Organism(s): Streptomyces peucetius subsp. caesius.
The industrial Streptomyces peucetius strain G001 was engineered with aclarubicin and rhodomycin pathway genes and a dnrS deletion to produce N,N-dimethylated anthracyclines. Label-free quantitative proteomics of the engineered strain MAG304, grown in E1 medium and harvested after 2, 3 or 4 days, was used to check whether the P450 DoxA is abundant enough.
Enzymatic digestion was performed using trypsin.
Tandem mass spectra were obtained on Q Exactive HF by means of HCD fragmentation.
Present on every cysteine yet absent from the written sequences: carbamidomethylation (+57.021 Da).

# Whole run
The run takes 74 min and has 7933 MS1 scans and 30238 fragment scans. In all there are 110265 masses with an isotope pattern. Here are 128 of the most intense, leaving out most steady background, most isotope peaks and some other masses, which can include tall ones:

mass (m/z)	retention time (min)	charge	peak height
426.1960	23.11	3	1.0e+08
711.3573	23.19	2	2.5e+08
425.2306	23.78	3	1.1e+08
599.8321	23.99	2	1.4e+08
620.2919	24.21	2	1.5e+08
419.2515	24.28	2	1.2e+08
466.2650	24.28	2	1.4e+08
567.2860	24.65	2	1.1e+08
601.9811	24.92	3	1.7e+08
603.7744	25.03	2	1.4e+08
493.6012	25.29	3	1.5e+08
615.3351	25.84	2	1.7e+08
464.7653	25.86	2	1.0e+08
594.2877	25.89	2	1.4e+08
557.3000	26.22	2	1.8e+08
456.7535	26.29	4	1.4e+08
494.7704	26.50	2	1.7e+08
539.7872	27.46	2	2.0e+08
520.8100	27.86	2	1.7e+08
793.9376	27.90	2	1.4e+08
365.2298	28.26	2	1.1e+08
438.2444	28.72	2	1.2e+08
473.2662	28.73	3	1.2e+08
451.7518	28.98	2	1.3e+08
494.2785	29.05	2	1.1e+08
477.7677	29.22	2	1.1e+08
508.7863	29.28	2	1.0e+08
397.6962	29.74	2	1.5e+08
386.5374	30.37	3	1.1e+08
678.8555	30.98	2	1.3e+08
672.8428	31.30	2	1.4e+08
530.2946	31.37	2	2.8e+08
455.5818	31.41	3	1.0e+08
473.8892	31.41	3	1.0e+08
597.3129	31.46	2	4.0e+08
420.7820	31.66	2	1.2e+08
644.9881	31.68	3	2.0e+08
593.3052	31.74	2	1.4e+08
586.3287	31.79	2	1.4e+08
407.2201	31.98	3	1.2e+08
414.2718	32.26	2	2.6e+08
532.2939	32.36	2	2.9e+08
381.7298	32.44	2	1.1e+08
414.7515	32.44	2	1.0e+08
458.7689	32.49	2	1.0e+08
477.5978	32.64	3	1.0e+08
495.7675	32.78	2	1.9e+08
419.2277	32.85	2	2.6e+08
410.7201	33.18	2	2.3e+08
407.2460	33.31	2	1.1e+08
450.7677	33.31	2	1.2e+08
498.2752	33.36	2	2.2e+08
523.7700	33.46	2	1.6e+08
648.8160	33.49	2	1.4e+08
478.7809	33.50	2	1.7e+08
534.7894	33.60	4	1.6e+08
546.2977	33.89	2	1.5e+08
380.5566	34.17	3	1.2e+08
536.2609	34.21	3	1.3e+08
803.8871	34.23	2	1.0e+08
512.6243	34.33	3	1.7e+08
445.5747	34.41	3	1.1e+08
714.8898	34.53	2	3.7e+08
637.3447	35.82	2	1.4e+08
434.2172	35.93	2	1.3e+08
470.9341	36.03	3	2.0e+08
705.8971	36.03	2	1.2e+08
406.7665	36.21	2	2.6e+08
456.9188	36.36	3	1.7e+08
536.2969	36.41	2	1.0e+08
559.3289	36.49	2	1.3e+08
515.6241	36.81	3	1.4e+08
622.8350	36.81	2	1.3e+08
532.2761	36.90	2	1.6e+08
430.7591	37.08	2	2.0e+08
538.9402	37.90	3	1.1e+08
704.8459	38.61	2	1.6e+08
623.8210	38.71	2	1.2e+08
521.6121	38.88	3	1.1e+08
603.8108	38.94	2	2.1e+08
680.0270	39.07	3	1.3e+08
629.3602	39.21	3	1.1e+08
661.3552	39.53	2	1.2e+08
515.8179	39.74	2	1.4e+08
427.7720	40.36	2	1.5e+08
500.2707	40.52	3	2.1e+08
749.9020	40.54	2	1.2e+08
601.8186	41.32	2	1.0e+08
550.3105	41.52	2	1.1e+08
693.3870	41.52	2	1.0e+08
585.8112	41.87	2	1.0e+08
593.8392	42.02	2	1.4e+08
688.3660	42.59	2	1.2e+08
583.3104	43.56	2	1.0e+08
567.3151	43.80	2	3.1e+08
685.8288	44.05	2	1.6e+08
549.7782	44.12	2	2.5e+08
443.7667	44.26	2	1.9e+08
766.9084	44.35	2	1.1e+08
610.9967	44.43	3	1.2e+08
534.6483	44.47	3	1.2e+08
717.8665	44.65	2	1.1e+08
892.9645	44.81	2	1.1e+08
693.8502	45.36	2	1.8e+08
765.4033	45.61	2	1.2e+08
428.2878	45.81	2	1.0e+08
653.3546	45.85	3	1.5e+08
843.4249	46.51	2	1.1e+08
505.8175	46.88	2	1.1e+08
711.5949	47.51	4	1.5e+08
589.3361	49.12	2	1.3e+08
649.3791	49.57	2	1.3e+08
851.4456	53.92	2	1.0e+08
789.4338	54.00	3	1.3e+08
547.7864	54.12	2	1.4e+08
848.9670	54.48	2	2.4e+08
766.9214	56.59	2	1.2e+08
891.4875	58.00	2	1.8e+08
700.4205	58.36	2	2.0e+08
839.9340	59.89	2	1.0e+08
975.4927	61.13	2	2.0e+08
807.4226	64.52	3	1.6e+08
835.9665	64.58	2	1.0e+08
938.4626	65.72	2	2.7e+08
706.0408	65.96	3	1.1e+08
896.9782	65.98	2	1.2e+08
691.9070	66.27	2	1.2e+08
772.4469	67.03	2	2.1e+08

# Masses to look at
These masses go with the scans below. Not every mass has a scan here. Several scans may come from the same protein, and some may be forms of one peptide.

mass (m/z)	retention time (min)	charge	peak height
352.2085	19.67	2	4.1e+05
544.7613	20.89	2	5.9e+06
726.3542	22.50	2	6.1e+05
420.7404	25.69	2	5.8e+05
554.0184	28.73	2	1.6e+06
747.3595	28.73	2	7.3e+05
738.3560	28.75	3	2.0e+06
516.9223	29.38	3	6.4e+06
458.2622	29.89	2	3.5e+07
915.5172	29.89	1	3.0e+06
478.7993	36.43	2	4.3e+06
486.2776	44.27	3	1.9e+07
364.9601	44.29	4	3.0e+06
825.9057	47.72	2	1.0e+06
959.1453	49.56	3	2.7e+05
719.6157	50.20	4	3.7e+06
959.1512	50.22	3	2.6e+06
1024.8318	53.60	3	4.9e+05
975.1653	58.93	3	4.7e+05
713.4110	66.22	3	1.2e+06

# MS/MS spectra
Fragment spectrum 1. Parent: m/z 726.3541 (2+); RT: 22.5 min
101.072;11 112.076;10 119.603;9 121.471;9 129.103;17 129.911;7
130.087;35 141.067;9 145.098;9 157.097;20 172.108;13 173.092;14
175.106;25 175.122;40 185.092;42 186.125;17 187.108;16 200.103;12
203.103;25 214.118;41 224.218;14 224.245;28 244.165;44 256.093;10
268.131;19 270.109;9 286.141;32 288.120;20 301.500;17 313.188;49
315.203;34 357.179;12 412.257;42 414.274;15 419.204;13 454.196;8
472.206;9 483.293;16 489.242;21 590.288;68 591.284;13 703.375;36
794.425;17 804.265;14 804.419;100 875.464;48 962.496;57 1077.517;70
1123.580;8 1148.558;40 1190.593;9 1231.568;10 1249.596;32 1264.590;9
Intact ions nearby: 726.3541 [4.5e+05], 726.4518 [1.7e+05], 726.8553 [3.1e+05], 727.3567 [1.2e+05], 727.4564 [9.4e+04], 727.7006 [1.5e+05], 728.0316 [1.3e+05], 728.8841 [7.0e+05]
Sequence: TTTADSATITAQDR (99%)
Source protein: LexA repressor (lexA, A0ABY6IGQ7)
Peak identities: imm. Q = 101.072 | internal-TA-CO = 145.098 | internal-AQ-CO = 172.108 | internal-TA = 173.092 | a2 = 175.106 | y1 = 175.122 | b2-H2O = 185.092 | internal-AQ = 200.103 | b2 = 203.103 | internal-TAD-H2O = 270.109 | b3-H2O = 286.141 | internal-TAD = 288.120 | b4-H2O = 357.179 | b5-H2O = 472.206 | y4 = 489.242 | y5 = 590.288 | y6 = 703.375 | y7 = 804.419 | y8 = 875.464 | y9 = 962.496 | y10 = 1077.517 | y11 = 1148.558 | y12-H2O = 1231.568 | y12 = 1249.596

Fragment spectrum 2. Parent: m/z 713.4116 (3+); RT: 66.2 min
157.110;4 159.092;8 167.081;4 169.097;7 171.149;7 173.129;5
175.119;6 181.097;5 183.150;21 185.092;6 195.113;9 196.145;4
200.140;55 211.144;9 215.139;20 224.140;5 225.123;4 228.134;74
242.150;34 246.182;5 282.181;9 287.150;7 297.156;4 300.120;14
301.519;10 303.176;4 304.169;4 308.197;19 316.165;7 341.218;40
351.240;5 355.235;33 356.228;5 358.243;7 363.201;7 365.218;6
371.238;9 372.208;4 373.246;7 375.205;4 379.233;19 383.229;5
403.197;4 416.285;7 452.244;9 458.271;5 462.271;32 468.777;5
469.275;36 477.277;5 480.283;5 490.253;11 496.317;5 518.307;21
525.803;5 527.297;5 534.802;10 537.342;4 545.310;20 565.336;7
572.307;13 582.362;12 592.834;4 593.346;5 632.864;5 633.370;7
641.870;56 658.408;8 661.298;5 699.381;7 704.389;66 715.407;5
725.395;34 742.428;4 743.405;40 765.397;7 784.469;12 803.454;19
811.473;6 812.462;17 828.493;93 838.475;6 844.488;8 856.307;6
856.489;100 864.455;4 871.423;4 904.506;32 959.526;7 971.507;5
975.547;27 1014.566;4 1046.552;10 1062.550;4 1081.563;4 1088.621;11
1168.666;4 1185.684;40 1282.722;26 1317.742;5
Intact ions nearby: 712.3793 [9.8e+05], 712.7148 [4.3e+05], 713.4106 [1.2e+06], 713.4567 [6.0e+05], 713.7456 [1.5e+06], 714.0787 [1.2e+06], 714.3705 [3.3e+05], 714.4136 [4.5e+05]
Sequence: RTSISPTLPPLATVWFRPV (99%)
Peak identities: imm. W = 159.092 | internal-SP-H2O = 167.081 | internal-LP-CO = 183.150 | internal-SP = 185.092 | internal-PP = 195.113 | internal-LP = 211.144 | y2 = 215.139 | internal-PLA = 282.181 | internal-LPP = 308.197 | b7-H2O²⁺ = 363.201 | y3 = 371.238 | b7²⁺ = 372.208 | internal-PPLA = 379.233 | internal-PLAT = 383.229 | b4 = 458.271 | b9²⁺ = 477.277 | internal-PPLAT = 480.283 | internal-WFR = 490.253 | y4 = 518.307 | b10²⁺ = 525.803 | b5-H2O = 527.297 | b5 = 545.310 | y10²⁺ = 593.346 | y11-H2O²⁺ = 632.864 | y11-H2O²⁺ isotope = 633.370 | y11²⁺ = 641.870 | y5 = 704.389 | a7 = 715.407 | b7-H2O = 725.395 | b7 = 743.405 | y6 = 803.454 | a8 = 828.493 | b8-H2O = 838.475 | b8 = 856.489 | y7 = 904.506 | y8 = 975.547 | y9 = 1088.621 | y10-NH3 = 1168.666 | y10 = 1185.684 | y11 = 1282.722 | b13-H2O = 1317.742

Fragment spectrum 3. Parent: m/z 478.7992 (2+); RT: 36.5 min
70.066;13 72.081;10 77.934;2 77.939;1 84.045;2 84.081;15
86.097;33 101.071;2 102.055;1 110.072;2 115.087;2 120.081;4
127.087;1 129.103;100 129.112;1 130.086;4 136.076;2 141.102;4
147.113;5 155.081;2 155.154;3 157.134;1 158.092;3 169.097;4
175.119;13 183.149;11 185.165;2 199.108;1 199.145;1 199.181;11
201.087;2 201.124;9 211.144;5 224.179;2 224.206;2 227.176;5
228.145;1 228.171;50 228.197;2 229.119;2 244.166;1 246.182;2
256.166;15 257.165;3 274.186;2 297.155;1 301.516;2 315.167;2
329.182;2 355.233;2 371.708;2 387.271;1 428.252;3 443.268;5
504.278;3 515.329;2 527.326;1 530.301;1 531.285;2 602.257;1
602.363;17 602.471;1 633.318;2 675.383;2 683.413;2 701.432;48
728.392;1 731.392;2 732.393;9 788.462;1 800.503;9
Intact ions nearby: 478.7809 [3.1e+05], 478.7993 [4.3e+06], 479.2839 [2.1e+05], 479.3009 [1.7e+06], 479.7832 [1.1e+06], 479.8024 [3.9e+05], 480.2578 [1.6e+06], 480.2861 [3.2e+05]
Sequence: no peptide assigned

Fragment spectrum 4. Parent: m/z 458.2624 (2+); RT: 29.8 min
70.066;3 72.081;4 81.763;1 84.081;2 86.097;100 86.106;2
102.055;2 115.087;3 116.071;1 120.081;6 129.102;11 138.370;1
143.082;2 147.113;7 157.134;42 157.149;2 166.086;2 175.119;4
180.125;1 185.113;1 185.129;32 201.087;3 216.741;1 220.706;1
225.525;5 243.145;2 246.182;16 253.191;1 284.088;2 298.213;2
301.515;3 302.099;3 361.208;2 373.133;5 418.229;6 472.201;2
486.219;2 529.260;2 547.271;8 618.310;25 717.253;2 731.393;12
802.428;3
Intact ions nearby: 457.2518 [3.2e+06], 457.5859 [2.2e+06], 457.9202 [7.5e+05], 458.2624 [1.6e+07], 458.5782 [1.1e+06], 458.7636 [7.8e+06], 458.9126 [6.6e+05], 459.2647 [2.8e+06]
Sequence: LAIAEGDVK (99%)
Peak identities: imm. V = 72.081 | imm. K-NH3 = 84.081 | imm. L/I = 86.097 | imm. E = 102.055 | y1-H2O = 129.102 | y1 = 147.113 | a2 = 157.134 | b2 = 185.129 | internal-AE = 201.087 | y2 = 246.182 | internal-EGD-H2O = 284.088 | b3 = 298.213 | internal-EGD = 302.099 | y3 = 361.208 | internal-AEGD = 373.133 | y4 = 418.229 | y5-H2O = 529.260 | y5 = 547.271 | y6 = 618.310 | y7 = 731.393 | y8 = 802.428

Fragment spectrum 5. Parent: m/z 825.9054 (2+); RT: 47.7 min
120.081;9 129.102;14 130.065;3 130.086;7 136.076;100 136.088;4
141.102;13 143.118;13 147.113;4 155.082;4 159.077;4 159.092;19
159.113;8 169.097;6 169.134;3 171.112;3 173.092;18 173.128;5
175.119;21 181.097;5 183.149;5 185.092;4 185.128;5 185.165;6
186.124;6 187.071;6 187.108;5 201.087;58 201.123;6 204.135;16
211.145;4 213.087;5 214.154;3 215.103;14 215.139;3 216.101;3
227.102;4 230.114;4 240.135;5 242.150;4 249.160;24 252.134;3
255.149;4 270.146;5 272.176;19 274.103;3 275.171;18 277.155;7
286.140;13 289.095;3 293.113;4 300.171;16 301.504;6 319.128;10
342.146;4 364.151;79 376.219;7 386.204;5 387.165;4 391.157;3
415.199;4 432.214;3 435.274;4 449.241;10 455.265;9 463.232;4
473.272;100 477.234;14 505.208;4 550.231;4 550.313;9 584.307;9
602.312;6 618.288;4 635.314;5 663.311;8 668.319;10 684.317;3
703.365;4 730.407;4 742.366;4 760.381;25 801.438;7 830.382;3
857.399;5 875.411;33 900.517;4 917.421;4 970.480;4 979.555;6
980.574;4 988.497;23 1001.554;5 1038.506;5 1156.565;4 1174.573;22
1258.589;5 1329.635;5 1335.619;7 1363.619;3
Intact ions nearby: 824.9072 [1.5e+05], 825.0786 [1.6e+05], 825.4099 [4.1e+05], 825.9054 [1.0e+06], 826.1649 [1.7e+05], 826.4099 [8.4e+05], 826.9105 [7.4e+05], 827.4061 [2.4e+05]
Sequence: not identified

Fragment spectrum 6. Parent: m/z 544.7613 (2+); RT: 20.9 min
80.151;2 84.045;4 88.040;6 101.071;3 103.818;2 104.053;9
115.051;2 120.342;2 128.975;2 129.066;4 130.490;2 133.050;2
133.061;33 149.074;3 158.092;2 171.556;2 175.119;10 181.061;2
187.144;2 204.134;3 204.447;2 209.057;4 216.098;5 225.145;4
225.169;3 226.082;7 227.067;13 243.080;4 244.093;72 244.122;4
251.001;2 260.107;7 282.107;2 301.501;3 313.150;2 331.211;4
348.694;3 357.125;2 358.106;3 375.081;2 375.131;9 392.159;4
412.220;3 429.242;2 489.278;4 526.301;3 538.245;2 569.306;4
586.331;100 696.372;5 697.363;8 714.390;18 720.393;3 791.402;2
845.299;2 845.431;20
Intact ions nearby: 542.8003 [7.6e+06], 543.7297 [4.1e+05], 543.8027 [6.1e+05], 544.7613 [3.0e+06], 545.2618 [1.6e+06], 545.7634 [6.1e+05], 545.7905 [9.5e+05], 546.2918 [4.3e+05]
Sequence: DQMQPGTGVR (99%)
Source protein: Preprotein translocase subunit YajC (yajC, A0ABY6I297)
Peak identities: imm. Q-NH3 = 84.045 | a1 = 88.040 | imm. Q = 101.071 | imm. M = 104.053 | y1-NH3 = 158.092 | y1 = 175.119 | a2 = 216.098 | b2-H2O = 226.082 | b2-NH3 = 227.067 | b2 = 244.093 | internal-QM = 260.107 | internal-PGTG = 313.150 | y3 = 331.211 | y7-H2O²⁺ = 348.694 | b3-H2O = 357.125 | b3-NH3 = 358.106 | b3 = 375.131 | internal-PGTGV = 412.220 | y5 = 489.278 | y6-NH3 = 569.306 | y6 = 586.331 | y7-NH3 = 697.363 | y7 = 714.390 | y8 = 845.431

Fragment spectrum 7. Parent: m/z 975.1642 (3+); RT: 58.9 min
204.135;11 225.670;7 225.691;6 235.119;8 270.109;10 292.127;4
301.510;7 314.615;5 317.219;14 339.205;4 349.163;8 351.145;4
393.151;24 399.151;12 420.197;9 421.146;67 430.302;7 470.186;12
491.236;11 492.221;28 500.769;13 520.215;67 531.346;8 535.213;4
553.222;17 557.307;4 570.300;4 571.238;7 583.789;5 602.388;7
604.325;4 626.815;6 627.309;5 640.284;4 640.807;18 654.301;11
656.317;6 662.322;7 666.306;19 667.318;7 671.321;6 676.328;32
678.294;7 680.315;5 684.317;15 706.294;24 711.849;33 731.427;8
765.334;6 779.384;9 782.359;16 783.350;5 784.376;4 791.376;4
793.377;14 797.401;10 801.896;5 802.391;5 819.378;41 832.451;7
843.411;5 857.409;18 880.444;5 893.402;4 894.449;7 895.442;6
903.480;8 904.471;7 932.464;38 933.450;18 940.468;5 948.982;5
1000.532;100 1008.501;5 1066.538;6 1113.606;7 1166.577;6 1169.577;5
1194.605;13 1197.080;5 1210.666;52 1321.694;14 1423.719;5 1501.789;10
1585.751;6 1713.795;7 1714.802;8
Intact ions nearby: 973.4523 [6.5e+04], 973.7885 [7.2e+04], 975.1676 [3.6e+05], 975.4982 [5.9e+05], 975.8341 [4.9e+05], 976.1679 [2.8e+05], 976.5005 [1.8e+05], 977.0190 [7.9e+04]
Sequence: EN(-17.03)GHVWLLPHNAAYQPIPGDEATILGK (65%)
Source protein: LexA repressor (lexA, A0ABY6IGQ7), if the peptide is right
Peak identities: y2 = 204.135 | internal-PH = 235.119 | internal-PGD = 270.109 | internal-YQ = 292.127 | y3 = 317.219 | internal-QPI = 339.205 | internal-PHN = 349.163 | a4 = 393.151 | internal-PGDE = 399.151 | internal-PHNA = 420.197 | b4 = 421.146 | y4 = 430.302 | internal-PGDEA = 470.186 | internal-PHNAA = 491.236 | a5 = 492.221 | y10²⁺ = 500.769 | b5 = 520.215 | y5 = 531.346 | y11²⁺ = 557.307 | internal-PGDEAT = 571.238 | b10²⁺ = 583.789 | y6 = 602.388 | b11²⁺ = 640.807 | internal-PHNAAY = 654.301 | b12-H2O²⁺ = 667.318 | b12²⁺ = 676.328 | a6 = 678.294 | b6 = 706.294 | b13²⁺ = 711.849 | y7 = 731.427 | b14-H2O²⁺ = 784.376 | b14²⁺ = 793.377 | b7 = 819.378 | b15²⁺ = 857.409 | y9 = 903.480 | a8 = 904.471 | b8 = 932.464 | y10 = 1000.532 | y11 = 1113.606 | b10 = 1166.577 | b22²⁺ = 1197.080 | y12 = 1210.666 | y13-NH3 = 1321.694 | y14 = 1501.789 | b14 = 1585.751 | b15 = 1713.795 | b15 isotope = 1714.802

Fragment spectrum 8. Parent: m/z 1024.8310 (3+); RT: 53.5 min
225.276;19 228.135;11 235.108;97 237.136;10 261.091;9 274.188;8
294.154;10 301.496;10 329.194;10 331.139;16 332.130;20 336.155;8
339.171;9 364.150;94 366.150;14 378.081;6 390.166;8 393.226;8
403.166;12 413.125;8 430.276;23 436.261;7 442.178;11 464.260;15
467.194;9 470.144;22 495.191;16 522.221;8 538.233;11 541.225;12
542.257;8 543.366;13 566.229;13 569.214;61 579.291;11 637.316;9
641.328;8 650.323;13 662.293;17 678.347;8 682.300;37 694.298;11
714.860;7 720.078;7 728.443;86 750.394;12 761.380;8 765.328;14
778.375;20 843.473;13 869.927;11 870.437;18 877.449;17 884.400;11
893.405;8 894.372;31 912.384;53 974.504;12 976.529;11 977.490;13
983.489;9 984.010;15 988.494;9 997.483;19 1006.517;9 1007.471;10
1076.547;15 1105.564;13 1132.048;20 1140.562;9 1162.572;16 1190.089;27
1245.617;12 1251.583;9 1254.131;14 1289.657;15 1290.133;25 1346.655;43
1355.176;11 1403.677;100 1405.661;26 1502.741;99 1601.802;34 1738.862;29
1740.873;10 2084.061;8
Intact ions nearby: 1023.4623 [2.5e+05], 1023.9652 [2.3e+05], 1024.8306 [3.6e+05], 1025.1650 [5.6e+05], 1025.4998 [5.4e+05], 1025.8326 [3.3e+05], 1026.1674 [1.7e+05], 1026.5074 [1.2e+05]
Sequence: YAEMAQVQADAGVHVVGPSGMMDGQIGVVR (99%)
Peak identities: internal-QV = 228.135 | b2 = 235.108 | internal-VH = 237.136 | internal-EM = 261.091 | y2 = 274.188 | internal-GVH = 294.154 | internal-AEM = 332.130 | a3 = 336.155 | b3 = 364.150 | internal-GVHV = 393.226 | internal-AEMA = 403.166 | y4 = 430.276 | a4 = 467.194 | b4 = 495.191 | a5 = 538.233 | y5 = 543.366 | b5 = 566.229 | b6 = 694.298 | y7 = 728.443 | y8 = 843.473 | y17²⁺ = 869.927 | y9 = 974.504 | y20²⁺ = 983.489 | y22²⁺ = 1076.547 | y10 = 1105.564 | y23-NH3²⁺ = 1132.048 | y23²⁺ = 1140.562 | y11 = 1162.572 | y24²⁺ = 1190.089 | y25-NH3²⁺ = 1245.617 | y25²⁺ = 1254.131 | y26²⁺ = 1289.657 | y13 = 1346.655 | y27²⁺ = 1355.176 | y14 = 1403.677 | y15 = 1502.741 | y16 = 1601.802 | y17 = 1738.862

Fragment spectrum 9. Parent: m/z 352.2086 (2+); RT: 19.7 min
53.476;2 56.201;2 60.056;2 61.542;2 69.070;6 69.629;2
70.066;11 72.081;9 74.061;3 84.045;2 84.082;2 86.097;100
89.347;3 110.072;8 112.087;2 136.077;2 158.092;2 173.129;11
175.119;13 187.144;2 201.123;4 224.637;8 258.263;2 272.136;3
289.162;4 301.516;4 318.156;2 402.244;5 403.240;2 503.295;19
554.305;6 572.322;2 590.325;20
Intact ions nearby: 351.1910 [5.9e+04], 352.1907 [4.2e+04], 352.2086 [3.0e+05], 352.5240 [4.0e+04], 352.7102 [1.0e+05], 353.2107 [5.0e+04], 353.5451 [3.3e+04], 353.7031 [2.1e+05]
Sequence: LSTVAGR (75%)
Peak identities: imm. V = 72.081 | imm. T = 74.061 | imm. L/I = 86.097 | imm. R-NH3 = 112.087 | y1-NH3 = 158.092 | a2 = 173.129 | y1 = 175.119 | b2 = 201.123 | y4 = 402.244 | y5 = 503.295 | y6-H2O = 572.322 | y6 = 590.325

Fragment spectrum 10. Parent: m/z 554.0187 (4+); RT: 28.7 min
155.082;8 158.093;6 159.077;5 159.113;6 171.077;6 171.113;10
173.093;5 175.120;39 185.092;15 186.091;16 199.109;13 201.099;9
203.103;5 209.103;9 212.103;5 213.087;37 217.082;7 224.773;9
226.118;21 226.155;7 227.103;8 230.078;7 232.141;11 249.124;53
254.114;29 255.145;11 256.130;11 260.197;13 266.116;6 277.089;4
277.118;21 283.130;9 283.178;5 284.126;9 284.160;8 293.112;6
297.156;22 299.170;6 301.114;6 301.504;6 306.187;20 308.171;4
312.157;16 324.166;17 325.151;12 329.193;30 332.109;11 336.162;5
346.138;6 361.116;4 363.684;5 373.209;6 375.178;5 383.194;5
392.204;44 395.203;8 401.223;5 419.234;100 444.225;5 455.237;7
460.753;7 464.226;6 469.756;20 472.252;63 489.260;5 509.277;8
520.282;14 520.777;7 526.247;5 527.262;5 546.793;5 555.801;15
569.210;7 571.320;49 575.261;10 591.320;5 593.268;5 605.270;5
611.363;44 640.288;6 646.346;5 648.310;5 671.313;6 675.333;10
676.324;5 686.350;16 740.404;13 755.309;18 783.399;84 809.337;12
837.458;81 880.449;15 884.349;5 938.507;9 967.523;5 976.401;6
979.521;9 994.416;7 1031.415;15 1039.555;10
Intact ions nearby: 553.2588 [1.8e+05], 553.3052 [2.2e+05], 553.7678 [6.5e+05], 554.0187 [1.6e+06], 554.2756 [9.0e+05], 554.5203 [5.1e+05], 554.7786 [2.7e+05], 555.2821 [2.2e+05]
Sequence: FESVHAMNDAATTPEGPKPGR as its M+1 isotope (99%)
Source protein: LexA repressor (lexA, A0ABY6IGQ7)
Peak identities: y1-NH3 = 158.093 | y1 = 175.120 | y2 = 232.141 | a2 = 249.124 | internal-PEG-H2O = 266.116 | b2 = 277.118 | internal-GPK = 283.178 | internal-PEG = 284.126 | internal-NDA = 301.114 | y6²⁺ = 306.187 | internal-VHA = 308.171 | internal-SVH = 324.166 | y3 = 329.193 | b6²⁺ = 336.162 | b3-H2O = 346.138 | internal-MND = 361.116 | internal-SVHA = 395.203 | y8²⁺ = 419.234 | y9-H2O²⁺ = 460.753 | y9²⁺ = 469.756 | internal-PEGPK = 509.277 | y10²⁺ = 520.282 | y11-H2O²⁺ = 546.793 | y11²⁺ = 555.801 | y12²⁺ = 591.320 | y6 = 611.363 | b6 = 671.313 | y7 = 740.404 | y8 = 837.458 | y9 = 938.507 | b9 = 1031.415 | y10 = 1039.555

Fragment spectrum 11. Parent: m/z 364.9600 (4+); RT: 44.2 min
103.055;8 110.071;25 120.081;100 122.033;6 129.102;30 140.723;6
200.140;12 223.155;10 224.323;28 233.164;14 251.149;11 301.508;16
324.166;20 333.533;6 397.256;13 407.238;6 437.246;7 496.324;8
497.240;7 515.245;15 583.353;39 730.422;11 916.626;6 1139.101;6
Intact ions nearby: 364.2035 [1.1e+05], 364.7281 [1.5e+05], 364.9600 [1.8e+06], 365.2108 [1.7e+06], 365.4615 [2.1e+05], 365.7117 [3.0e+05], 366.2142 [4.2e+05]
Sequence: AKAEDVLFSVHLK (99%)
Peak identities: imm. H = 110.071 | imm. F = 120.081 | y1-H2O = 129.102 | b2 = 200.140 | internal-HL-CO = 223.155 | internal-HL = 251.149 | internal-SVH = 324.166 | y3 = 397.256 | y4 = 496.324 | b5-H2O = 497.240 | b5 = 515.245 | y5 = 583.353 | y6 = 730.422

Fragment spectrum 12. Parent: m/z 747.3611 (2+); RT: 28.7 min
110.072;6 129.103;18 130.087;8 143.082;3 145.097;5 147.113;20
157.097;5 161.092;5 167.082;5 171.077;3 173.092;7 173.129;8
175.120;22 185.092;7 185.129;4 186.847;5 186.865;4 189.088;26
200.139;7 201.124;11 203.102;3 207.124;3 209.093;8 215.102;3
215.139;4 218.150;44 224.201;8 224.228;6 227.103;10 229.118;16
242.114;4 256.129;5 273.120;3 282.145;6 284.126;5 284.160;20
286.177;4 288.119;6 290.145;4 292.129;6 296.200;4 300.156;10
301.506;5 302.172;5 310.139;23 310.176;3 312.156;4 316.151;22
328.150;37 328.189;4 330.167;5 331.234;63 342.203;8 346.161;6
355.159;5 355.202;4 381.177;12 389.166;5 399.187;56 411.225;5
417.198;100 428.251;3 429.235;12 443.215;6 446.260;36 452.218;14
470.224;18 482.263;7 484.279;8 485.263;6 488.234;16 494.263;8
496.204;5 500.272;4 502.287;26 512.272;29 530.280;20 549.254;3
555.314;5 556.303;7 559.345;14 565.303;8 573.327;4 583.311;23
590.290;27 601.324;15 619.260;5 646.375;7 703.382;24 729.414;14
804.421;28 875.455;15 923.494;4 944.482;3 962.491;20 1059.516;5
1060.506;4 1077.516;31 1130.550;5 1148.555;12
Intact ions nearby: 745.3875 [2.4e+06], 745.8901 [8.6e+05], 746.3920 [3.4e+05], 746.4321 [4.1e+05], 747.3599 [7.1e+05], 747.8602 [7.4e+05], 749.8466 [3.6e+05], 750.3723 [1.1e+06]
Compared with scan 1, the neutral mass is about 42.01 Da heavier. Shared peaks include scan 1's y1, y5, y7, y8, y9, y10 and y11.
Sequence: (+42.01)-TTTADSATITAQDR (99%)
Source protein: LexA repressor (lexA, A0ABY6IGQ7)
Peak identities: y1 = 175.120 | b2-H2O = 227.103 | y2-NH3 = 273.120 | internal-ATI = 286.177 | internal-TAD = 288.119 | y2 = 290.145 | b3-H2O = 328.150 | b3 = 346.161 | internal-TTAD = 389.166 | b4-H2O = 399.187 | b4 = 417.198 | y5 = 590.290 | b6 = 619.260 | y7 = 804.421 | y8 = 875.455 | y9-H2O = 944.482 | y9 = 962.491 | y10-H2O = 1059.516 | y10 = 1077.516 | y11-H2O = 1130.550 | y11 = 1148.555

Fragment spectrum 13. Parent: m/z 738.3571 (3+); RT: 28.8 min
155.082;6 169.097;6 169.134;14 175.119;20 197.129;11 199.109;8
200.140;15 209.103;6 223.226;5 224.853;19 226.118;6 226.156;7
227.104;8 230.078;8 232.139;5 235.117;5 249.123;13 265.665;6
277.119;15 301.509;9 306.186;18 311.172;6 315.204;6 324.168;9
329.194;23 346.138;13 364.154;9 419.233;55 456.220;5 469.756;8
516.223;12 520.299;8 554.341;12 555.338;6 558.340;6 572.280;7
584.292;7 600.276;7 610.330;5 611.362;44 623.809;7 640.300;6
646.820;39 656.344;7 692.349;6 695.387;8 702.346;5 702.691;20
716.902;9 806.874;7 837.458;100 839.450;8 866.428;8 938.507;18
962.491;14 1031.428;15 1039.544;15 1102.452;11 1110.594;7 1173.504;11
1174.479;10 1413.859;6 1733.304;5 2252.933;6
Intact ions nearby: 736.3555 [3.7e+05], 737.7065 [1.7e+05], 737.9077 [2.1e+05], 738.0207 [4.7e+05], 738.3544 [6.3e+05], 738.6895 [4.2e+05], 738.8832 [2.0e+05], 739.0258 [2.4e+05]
Sequence: FESVHAMNDAATTPEGPKPGR as its M+1 isotope (99%)
Source protein: LexA repressor (lexA, A0ABY6IGQ7)
Peak identities: internal-GP = 155.082 | y1 = 175.119 | internal-TP = 199.109 | internal-HA = 209.103 | internal-PK = 226.156 | internal-PE = 227.104 | internal-ND = 230.078 | y2 = 232.139 | a2 = 249.123 | b2 = 277.119 | y6²⁺ = 306.186 | internal-SVH = 324.168 | y3 = 329.194 | b3-H2O = 346.138 | b3 = 364.154 | y8²⁺ = 419.233 | y9²⁺ = 469.756 | b9²⁺ = 516.223 | y5 = 554.341 | a5 = 572.280 | b5 = 600.276 | y6 = 611.362 | y8 = 837.458 | y17-H2O²⁺ = 866.428 | y9 = 938.507 | b9 = 1031.428 | y10 = 1039.544 | b10 = 1102.452 | y11 = 1110.594 | b11 = 1173.504

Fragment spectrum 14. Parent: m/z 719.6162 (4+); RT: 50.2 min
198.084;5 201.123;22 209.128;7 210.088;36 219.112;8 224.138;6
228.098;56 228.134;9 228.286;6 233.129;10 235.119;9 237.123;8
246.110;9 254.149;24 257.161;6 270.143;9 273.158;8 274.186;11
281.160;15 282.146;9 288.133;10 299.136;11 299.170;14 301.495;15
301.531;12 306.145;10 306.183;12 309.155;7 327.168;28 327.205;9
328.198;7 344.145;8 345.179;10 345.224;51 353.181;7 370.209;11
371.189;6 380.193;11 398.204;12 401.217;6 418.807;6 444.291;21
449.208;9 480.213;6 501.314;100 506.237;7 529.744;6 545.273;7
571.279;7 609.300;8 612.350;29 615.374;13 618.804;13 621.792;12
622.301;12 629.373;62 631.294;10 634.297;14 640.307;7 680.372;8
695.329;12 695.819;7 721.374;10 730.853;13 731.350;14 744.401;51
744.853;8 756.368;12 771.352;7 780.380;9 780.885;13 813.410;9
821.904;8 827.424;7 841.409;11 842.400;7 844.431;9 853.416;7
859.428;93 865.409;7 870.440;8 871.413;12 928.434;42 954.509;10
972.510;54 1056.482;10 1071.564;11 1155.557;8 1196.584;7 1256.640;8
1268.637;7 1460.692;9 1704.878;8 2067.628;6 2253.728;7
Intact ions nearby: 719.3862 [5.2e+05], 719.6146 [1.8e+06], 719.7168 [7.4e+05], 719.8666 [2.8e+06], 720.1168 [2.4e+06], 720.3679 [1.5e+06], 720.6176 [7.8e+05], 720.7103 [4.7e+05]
Sequence: GSTVAFSVDGIHPHDVGQVLDDQGVAVR (99%)
Peak identities: internal-TV = 201.123 | internal-AF = 219.112 | b3-H2O = 228.098 | internal-QV = 228.134 | internal-HP = 235.119 | b3 = 246.110 | y2-NH3 = 257.161 | y2 = 274.186 | internal-AFS-H2O = 288.133 | internal-AFS = 306.145 | b4-H2O = 327.168 | internal-GVAV = 327.205 | y3-NH3 = 328.198 | internal-LDD = 344.145 | b4 = 345.179 | y3 = 345.224 | b5-H2O = 398.204 | y4 = 444.291 | y5 = 501.314 | internal-PHDVG = 506.237 | b6-H2O = 545.273 | y6-NH3 = 612.350 | y6 = 629.373 | internal-PHDVGQ = 634.297 | y7 = 744.401 | y8-H2O = 841.409 | y8-NH3 = 842.400 | y24³⁺ = 844.431 | y8 = 859.428 | y9-H2O = 954.509 | y9 = 972.510 | y10 = 1071.564 | y12 = 1256.640 | b13 = 1268.637 | y16 = 1704.878

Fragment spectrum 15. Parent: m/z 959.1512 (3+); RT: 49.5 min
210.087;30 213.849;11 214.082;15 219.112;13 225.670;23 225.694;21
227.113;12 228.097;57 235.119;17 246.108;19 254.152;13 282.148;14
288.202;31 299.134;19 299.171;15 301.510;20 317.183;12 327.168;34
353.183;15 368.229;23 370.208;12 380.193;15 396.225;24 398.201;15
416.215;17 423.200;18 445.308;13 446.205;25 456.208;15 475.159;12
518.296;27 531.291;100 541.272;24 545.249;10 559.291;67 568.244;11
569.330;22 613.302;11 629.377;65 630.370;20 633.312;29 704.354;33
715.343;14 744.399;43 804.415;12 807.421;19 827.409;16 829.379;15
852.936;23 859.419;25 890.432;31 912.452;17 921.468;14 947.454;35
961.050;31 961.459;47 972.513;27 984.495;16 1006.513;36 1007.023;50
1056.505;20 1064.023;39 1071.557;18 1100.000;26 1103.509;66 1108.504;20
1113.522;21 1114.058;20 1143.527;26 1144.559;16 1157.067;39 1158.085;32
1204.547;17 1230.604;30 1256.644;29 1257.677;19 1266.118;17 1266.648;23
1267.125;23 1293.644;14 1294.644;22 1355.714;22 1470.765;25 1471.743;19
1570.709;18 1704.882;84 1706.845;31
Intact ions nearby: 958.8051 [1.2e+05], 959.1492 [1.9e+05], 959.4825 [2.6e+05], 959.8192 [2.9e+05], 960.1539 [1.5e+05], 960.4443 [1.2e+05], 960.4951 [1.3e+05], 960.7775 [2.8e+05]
Same neutral mass as scan 14, in a different charge state. Recurring here: that scan's b3, y6, y7, y8, y9, y12 and y16.
Sequence: GSTVAFSVDGIHPHDVGQVLDDQGVAVR (99%)
Peak identities: b3-H2O = 228.097 | b3 = 246.108 | b4-H2O = 327.168 | b5-H2O = 398.201 | b5 = 416.215 | internal-DGIH = 423.200 | y6 = 629.377 | y7 = 744.399 | y15²⁺ = 804.415 | y16²⁺ = 852.936 | y8 = 859.419 | y17-H2O²⁺ = 912.452 | y17²⁺ = 921.468 | y9 = 972.513 | y19²⁺ = 1006.513 | y19²⁺ isotope = 1007.023 | y20²⁺ = 1064.023 | y22²⁺ = 1157.067 | y23²⁺ = 1230.604 | y12 = 1256.644 | b25²⁺ = 1266.118 | y13 = 1355.714 | y14 = 1470.765 | y16 = 1704.882

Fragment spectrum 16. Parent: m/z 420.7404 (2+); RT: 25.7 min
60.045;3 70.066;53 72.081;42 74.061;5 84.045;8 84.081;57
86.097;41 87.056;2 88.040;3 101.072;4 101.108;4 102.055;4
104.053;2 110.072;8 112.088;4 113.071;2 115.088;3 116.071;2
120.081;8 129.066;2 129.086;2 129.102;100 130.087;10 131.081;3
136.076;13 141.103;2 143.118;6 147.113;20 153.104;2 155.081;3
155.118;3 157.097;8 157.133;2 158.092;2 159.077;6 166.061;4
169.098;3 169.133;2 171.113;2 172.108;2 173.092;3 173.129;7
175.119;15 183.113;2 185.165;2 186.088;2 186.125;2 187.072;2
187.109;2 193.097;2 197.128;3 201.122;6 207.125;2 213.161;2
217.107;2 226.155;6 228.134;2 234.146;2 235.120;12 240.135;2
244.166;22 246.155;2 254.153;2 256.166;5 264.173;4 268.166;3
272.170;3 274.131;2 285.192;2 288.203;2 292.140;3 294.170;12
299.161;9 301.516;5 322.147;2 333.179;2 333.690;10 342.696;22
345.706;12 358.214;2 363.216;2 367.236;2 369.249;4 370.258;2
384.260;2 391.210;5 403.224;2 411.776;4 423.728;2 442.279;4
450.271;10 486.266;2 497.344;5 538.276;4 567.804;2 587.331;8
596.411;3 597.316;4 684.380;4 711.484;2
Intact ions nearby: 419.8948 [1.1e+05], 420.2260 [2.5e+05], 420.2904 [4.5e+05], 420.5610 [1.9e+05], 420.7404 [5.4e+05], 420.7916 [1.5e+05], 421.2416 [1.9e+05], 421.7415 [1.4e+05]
Sequence: none found

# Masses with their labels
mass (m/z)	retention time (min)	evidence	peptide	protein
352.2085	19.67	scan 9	LSTVAGR (uncertain)	-
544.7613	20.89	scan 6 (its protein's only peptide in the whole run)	DQMQPGTGVR	yajC (rests on one peptide)
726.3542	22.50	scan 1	TTTADSATITAQDR	lexA
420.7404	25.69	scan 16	unknown	-
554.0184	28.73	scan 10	FESVHAMNDAATTPEGPKPGR as its M+1 isotope	lexA
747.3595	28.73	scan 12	(+42.01)-TTTADSATITAQDR	lexA
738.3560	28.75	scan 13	FESVHAMNDAATTPEGPKPGR as its M+1 isotope	lexA
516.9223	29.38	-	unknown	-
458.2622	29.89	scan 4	LAIAEGDVK	-
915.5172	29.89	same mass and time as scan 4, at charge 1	LAIAEGDVK	-
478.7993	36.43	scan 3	unknown	-
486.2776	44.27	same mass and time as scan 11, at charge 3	AKAEDVLFSVHLK	-
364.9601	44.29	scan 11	AKAEDVLFSVHLK	-
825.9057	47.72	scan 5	unknown	-
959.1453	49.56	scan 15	GSTVAFSVDGIHPHDVGQVLDDQGVAVR	-
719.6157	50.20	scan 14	GSTVAFSVDGIHPHDVGQVLDDQGVAVR	-
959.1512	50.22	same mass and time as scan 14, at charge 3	GSTVAFSVDGIHPHDVGQVLDDQGVAVR	-
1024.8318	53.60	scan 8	YAEMAQVQADAGVHVVGPSGMMDGQIGVVR	-
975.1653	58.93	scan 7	EN(-17.03)GHVWLLPHNAAYQPIPGDEATILGK (uncertain)	lexA, if the peptide is right
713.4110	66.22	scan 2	RTSISPTLPPLATVWFRPV	-

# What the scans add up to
- Scans 1, 10, 12 and 13: 2 peptides of LexA repressor (lexA, A0ABY6IGQ7). These scans cover residues 2-15 and 20-40 of its 261 residues. Scan 7 may belong here too.